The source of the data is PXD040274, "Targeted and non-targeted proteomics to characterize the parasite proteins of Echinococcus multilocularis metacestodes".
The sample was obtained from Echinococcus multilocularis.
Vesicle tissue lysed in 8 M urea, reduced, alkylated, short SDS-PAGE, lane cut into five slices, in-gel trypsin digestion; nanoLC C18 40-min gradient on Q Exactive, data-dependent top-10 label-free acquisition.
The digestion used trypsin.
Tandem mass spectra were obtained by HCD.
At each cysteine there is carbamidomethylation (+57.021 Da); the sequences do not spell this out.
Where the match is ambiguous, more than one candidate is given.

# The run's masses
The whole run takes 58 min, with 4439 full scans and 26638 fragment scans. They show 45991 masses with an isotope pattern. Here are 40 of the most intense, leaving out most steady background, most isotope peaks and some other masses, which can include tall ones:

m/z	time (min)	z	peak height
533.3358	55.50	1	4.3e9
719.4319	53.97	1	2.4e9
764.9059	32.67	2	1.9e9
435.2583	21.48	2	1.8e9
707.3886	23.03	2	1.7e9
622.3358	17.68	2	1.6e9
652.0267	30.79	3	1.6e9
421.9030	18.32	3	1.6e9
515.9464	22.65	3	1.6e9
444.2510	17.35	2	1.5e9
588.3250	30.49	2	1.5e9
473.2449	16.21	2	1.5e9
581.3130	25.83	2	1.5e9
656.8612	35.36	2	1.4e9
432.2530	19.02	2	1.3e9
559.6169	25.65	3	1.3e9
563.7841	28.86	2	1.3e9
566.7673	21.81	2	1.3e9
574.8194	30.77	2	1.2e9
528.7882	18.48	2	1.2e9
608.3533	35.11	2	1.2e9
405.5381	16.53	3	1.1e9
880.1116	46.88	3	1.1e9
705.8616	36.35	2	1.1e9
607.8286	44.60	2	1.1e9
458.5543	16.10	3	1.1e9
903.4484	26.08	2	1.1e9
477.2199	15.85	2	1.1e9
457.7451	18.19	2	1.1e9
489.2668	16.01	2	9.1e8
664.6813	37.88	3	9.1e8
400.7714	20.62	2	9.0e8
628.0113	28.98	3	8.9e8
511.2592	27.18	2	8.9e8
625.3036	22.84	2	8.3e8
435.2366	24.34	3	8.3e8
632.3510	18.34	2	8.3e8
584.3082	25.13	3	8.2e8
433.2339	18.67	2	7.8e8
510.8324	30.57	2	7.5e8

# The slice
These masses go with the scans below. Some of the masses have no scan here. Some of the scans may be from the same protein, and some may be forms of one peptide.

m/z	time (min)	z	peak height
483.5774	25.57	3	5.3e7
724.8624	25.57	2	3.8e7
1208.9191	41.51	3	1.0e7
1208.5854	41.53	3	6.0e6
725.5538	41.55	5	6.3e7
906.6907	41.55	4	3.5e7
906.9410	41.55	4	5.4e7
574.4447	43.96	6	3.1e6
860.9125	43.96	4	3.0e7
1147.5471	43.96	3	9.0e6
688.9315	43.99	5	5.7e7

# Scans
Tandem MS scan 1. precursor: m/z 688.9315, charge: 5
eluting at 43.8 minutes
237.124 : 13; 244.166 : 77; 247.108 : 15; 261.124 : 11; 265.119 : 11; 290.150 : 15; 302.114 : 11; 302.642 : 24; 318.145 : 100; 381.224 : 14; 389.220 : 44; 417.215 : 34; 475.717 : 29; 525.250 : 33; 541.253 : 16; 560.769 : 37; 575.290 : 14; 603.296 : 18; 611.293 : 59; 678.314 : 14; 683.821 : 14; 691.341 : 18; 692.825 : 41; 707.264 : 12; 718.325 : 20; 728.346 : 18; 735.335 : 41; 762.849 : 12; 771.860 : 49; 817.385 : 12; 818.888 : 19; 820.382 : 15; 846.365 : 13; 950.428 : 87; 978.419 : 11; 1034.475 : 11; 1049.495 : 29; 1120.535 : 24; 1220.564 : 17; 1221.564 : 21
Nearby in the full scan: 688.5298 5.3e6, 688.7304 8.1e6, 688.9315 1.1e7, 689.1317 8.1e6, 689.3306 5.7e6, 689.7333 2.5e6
Candidates:
#1 GPYVWDVEGNKYLDFLSAYTAVSQGHCHPK isolated at M+2 | 0.98
Source protein: Ornithine aminotransferase (EmuJ_001032200, U6I0U1)
Assigned peaks: 237.124 [internal YT-CO] | 244.166 [y2] | 247.108 [internal YT-H2O] | 261.124 [internal PY] | 265.119 [internal YT] | 290.150 [a3] | 302.114 [internal WD] | 318.145 [b3] | 381.224 [y3] | 389.220 [a4] | 417.215 [b4] | 475.717 [y8^2+] | 525.250 [y9^2+] | 541.253 [y4] | 560.769 [y10^2+] | 603.296 [b5] | 611.293 [y11^2+] | 678.314 [y5] | 683.821 [y12-H2O^2+] | 692.825 [y12^2+] | 718.325 [b6] | 728.346 [y13^2+] | 735.335 [y6] | 762.849 [y14-H2O^2+] | 771.860 [y14^2+] | 817.385 [b7] | 818.888 [b14^2+] | 846.365 [y7-NH3] | 950.428 [y8] | 1049.495 [y9] | 1120.535 [y10]

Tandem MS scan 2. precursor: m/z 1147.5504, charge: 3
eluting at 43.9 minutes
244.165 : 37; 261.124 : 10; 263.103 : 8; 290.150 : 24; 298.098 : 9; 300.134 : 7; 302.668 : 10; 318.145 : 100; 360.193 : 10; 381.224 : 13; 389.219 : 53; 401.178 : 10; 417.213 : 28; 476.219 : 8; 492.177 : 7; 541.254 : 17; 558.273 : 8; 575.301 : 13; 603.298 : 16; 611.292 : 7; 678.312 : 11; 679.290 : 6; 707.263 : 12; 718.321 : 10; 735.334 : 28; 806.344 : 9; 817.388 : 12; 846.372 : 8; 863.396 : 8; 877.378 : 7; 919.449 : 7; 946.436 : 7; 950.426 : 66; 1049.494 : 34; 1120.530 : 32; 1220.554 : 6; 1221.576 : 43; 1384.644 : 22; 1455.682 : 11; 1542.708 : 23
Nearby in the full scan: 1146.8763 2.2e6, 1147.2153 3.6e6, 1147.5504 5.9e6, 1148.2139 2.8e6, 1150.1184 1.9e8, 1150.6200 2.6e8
Candidates:
#1 GPYVWDVEGNKYLDFLSAYTAVSQGHCHPK isolated at M+2 | 0.98
Source protein: Ornithine aminotransferase (EmuJ_001032200, U6I0U1)
Assigned peaks: 244.165 [y2] | 261.124 [internal PY] | 263.103 [internal DF] | 290.150 [a3] | 298.098 [internal HC] | 300.134 [b3-H2O] | 318.145 [b3] | 360.193 [internal PYV] | 381.224 [y3] | 389.219 [a4] | 417.213 [b4] | 492.177 [internal GHCH] | 541.254 [y4] | 575.301 [a5] | 603.298 [b5] | 611.292 [y11^2+] | 678.312 [y5] | 718.321 [b6] | 735.334 [y6] | 817.388 [b7] | 846.372 [y7-NH3] | 863.396 [y7] | 946.436 [b8] | 950.426 [y8] | 1049.494 [y9] | 1120.530 [y10] | 1221.576 [y11] | 1384.644 [y12] | 1455.682 [y13] | 1542.708 [y14]

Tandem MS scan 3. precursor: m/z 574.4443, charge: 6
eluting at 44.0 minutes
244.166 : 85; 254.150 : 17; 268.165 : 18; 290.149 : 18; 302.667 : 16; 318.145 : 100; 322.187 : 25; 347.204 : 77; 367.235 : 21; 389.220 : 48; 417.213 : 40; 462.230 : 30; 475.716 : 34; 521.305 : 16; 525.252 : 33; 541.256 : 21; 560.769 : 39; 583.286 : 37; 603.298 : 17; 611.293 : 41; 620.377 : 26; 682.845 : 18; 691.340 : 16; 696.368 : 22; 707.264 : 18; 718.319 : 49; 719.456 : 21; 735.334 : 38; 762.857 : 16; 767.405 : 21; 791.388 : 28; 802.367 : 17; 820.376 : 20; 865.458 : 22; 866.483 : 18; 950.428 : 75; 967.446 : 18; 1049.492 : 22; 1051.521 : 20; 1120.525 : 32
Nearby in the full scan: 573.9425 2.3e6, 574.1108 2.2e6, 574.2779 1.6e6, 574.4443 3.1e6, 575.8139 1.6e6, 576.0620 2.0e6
Candidates:
#1 GPYVWDVEGNKYLDFLSAYTAVSQGHCHPK isolated at M+3 | 0.85
Source protein: Ornithine aminotransferase (EmuJ_001032200, U6I0U1)
Assigned peaks: 244.166 [y2] | 290.149 [a3] | 318.145 [b3] | 389.220 [a4] | 417.213 [b4] | 475.716 [y8^2+] | 525.252 [y9^2+] | 541.256 [y4] | 560.769 [y10^2+] | 603.298 [b5] | 611.293 [y11^2+] | 718.319 [b6] | 735.334 [y6] | 762.857 [y14-H2O^2+] | 950.428 [y8] | 1049.492 [y9] | 1120.525 [y10]

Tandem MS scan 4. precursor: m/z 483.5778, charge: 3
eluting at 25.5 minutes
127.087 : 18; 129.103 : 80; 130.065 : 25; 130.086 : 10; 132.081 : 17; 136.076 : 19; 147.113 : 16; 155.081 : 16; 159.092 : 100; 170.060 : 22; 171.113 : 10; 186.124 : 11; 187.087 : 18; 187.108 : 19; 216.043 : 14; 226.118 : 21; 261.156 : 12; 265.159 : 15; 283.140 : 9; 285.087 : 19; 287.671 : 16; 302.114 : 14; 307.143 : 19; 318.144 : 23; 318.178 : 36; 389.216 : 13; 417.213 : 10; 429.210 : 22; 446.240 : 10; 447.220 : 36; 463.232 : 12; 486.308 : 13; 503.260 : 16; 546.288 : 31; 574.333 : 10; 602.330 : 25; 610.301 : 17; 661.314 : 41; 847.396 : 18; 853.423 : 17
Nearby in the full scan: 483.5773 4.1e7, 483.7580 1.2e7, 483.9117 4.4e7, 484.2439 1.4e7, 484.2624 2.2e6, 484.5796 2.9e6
Candidates:
#1 GKGPYVWDVEGNK | 0.99
Source protein: Ornithine aminotransferase (EmuJ_001032200, U6I0U1)
Assigned peaks: 127.087 [internal GP-CO] | 129.103 [y1-H2O] | 130.086 [y1-NH3] | 136.076 [imm. Y] | 147.113 [y1] | 155.081 [internal GP] | 159.092 [imm. W] | 186.124 [b2] | 226.118 [b3-NH3] | 261.156 [y2] | 302.114 [internal WD] | 318.144 [internal GPY] | 318.178 [y3] | 417.213 [internal GPYV] | 429.210 [y4-H2O] | 446.240 [internal KGPY] | 447.220 [y4] | 503.260 [b5] | 546.288 [y5] | 574.333 [a6] | 602.330 [b6] | 661.314 [y6] | 847.396 [y7]

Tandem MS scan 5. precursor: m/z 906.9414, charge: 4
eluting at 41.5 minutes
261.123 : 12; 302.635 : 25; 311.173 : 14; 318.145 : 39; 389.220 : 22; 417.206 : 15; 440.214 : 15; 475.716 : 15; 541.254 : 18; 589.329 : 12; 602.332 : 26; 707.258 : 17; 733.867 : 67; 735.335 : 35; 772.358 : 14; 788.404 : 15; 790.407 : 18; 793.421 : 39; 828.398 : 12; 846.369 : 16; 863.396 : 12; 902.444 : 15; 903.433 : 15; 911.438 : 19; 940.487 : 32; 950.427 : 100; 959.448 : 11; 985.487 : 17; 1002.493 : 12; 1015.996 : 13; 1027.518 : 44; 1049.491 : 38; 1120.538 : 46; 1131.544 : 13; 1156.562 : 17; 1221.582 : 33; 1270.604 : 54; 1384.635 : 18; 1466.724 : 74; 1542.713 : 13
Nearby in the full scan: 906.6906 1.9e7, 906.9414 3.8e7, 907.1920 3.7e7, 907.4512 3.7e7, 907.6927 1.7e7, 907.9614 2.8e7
Candidates:
#1 GKGPYVWDVEGNKYLDFLSAYTAVSQGHCHPK isolated at M+1 | 0.99
Source protein: Ornithine aminotransferase (EmuJ_001032200, U6I0U1)
Assigned peaks: 261.123 [internal PY] | 318.145 [internal GPY] | 475.716 [y8^2+] | 541.254 [y4] | 602.332 [b6] | 735.335 [y6] | 788.404 [b7] | 828.398 [y15^2+] | 846.369 [y7-NH3] | 863.396 [y7] | 902.444 [p-NH3^4+] | 903.433 [b8] | 911.438 [b16^2+] | 950.427 [y8] | 959.448 [y17^2+] | 985.487 [b9-NH3] | 1002.493 [b9] | 1015.996 [y18^2+] | 1049.491 [y9] | 1120.538 [y10] | 1131.544 [b10] | 1221.582 [y11] | 1384.635 [y12] | 1542.713 [y14]

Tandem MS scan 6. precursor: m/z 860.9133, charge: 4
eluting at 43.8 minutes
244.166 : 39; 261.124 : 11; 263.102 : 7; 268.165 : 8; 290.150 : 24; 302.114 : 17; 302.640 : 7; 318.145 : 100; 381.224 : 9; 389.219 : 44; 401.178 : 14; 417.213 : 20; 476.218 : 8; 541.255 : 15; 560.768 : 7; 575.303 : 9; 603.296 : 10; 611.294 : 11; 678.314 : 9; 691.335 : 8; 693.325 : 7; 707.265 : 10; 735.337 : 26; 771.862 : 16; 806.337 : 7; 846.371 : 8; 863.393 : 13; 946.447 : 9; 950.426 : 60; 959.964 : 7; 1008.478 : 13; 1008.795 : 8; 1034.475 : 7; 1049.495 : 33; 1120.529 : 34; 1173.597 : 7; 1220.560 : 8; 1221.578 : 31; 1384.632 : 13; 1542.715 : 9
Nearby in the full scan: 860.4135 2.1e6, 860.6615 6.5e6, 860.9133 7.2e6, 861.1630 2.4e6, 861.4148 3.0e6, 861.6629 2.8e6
Candidates:
#1 GPYVWDVEGNKYLDFLSAYTAVSQGHCHPK isolated at M+2 | 0.98
Source protein: Ornithine aminotransferase (EmuJ_001032200, U6I0U1)
Assigned peaks: 244.166 [y2] | 261.124 [internal PY] | 263.102 [internal DF] | 290.150 [a3] | 302.114 [internal WD] | 318.145 [b3] | 381.224 [y3] | 389.219 [a4] | 401.178 [internal VWD] | 417.213 [b4] | 541.255 [y4] | 560.768 [y10^2+] | 603.296 [b5] | 611.294 [y11^2+] | 678.314 [y5] | 735.337 [y6] | 771.862 [y14^2+] | 846.371 [y7-NH3] | 863.393 [y7] | 950.426 [y8] | 1049.495 [y9] | 1120.529 [y10] | 1221.578 [y11] | 1384.632 [y12] | 1542.715 [y14]

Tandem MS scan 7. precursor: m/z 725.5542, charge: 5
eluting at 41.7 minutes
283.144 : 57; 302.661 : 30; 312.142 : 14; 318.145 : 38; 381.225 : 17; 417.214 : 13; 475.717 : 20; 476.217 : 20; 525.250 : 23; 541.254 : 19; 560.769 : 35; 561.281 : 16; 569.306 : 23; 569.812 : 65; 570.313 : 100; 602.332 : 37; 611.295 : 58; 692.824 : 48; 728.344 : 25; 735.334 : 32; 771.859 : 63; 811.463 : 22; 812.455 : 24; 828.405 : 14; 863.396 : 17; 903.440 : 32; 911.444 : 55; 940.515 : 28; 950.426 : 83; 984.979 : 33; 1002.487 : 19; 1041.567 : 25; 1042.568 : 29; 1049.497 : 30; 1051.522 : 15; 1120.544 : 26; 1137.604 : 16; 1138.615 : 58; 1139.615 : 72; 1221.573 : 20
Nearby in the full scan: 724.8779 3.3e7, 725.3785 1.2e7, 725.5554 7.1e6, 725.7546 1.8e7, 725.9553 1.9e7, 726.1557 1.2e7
Candidates:
#1 GKGPYVWDVEGNKYLDFLSAYTAVSQGHCHPK | 0.99
Source protein: Ornithine aminotransferase (EmuJ_001032200, U6I0U1)
Assigned peaks: 318.145 [internal GPY] | 381.225 [y3] | 417.214 [internal GPYV] | 475.717 [y8^2+] | 476.217 [y8^2+ iso1] | 525.250 [y9^2+] | 541.254 [y4] | 560.769 [y10^2+] | 602.332 [b6] | 611.295 [y11^2+] | 692.824 [y12^2+] | 728.344 [y13^2+] | 735.334 [y6] | 771.859 [y14^2+] | 828.405 [y15^2+] | 863.396 [y7] | 903.440 [b8] | 911.444 [b16^2+] | 950.426 [y8] | 984.979 [b17^2+] | 1049.497 [y9] | 1120.544 [y10] | 1221.573 [y11]

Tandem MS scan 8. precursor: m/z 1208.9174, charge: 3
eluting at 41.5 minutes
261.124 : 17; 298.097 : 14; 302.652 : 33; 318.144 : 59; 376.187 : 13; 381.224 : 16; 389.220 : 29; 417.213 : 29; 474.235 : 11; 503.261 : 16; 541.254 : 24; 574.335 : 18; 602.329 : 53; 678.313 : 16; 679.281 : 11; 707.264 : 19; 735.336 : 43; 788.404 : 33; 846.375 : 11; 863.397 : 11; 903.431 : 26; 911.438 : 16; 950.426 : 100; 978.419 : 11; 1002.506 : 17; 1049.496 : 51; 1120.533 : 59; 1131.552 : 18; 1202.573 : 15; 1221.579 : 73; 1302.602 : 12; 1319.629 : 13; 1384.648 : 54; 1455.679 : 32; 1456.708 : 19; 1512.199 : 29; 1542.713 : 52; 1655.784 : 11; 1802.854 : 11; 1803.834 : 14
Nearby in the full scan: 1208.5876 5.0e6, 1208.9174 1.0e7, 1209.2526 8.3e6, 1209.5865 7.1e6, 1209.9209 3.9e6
Candidates:
#1 GKGPYVWDVEGNKYLDFLSAYTAVSQGHCHPK isolated at M+1 | 0.90
#2 GKGPYVWDVEGN[+0.9840]KYLDFLSAYTAVSQGHCHPK | 0.05
Source protein: Ornithine aminotransferase (EmuJ_001032200, U6I0U1)
Assigned peaks (first sequence): 261.124 [internal PY] | 298.097 [internal HC] | 318.144 [internal GPY] | 376.187 [internal LDF] | 381.224 [y3] | 417.213 [internal GPYV] | 503.261 [b5] | 541.254 [y4] | 574.335 [a6] | 602.329 [b6] | 678.313 [y5] | 735.336 [y6] | 788.404 [b7] | 846.375 [y7-NH3] | 863.397 [y7] | 903.431 [b8] | 911.438 [b16^2+] | 950.426 [y8] | 1002.506 [b9] | 1049.496 [y9] | 1120.533 [y10] | 1131.552 [b10] | 1202.573 [p-H2O^3+] | 1221.579 [y11] | 1302.602 [b12] | 1384.648 [y12] | 1455.679 [y13] | 1542.713 [y14] | 1655.784 [y15] | 1802.854 [y16]

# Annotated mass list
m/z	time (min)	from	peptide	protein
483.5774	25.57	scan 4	GKGPYVWDVEGNK	Ornithine aminotransferase (U6I0U1)
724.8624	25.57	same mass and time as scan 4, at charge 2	GKGPYVWDVEGNK	Ornithine aminotransferase (U6I0U1)
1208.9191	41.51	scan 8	GKGPYVWDVEGNKYLDFLSAYTAVSQGHCHPK isolated at M+1	Ornithine aminotransferase (U6I0U1)
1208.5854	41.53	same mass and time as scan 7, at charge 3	GKGPYVWDVEGNKYLDFLSAYTAVSQGHCHPK	Ornithine aminotransferase (U6I0U1)
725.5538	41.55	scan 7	GKGPYVWDVEGNKYLDFLSAYTAVSQGHCHPK	Ornithine aminotransferase (U6I0U1)
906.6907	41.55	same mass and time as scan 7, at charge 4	GKGPYVWDVEGNKYLDFLSAYTAVSQGHCHPK	Ornithine aminotransferase (U6I0U1)
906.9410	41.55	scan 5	GKGPYVWDVEGNKYLDFLSAYTAVSQGHCHPK isolated at M+1	Ornithine aminotransferase (U6I0U1)
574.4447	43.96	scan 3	GPYVWDVEGNKYLDFLSAYTAVSQGHCHPK isolated at M+3	Ornithine aminotransferase (U6I0U1)
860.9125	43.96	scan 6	GPYVWDVEGNKYLDFLSAYTAVSQGHCHPK isolated at M+2	Ornithine aminotransferase (U6I0U1)
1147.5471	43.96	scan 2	GPYVWDVEGNKYLDFLSAYTAVSQGHCHPK isolated at M+2	Ornithine aminotransferase (U6I0U1)
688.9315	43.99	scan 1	GPYVWDVEGNKYLDFLSAYTAVSQGHCHPK isolated at M+2	Ornithine aminotransferase (U6I0U1)

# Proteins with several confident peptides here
- Scans 1, 2, 3, 4, 5, 6, 7 and 8: 3 peptides of Ornithine aminotransferase (EmuJ_001032200, U6I0U1). These scans cover residues 37-68 of its 412 residues.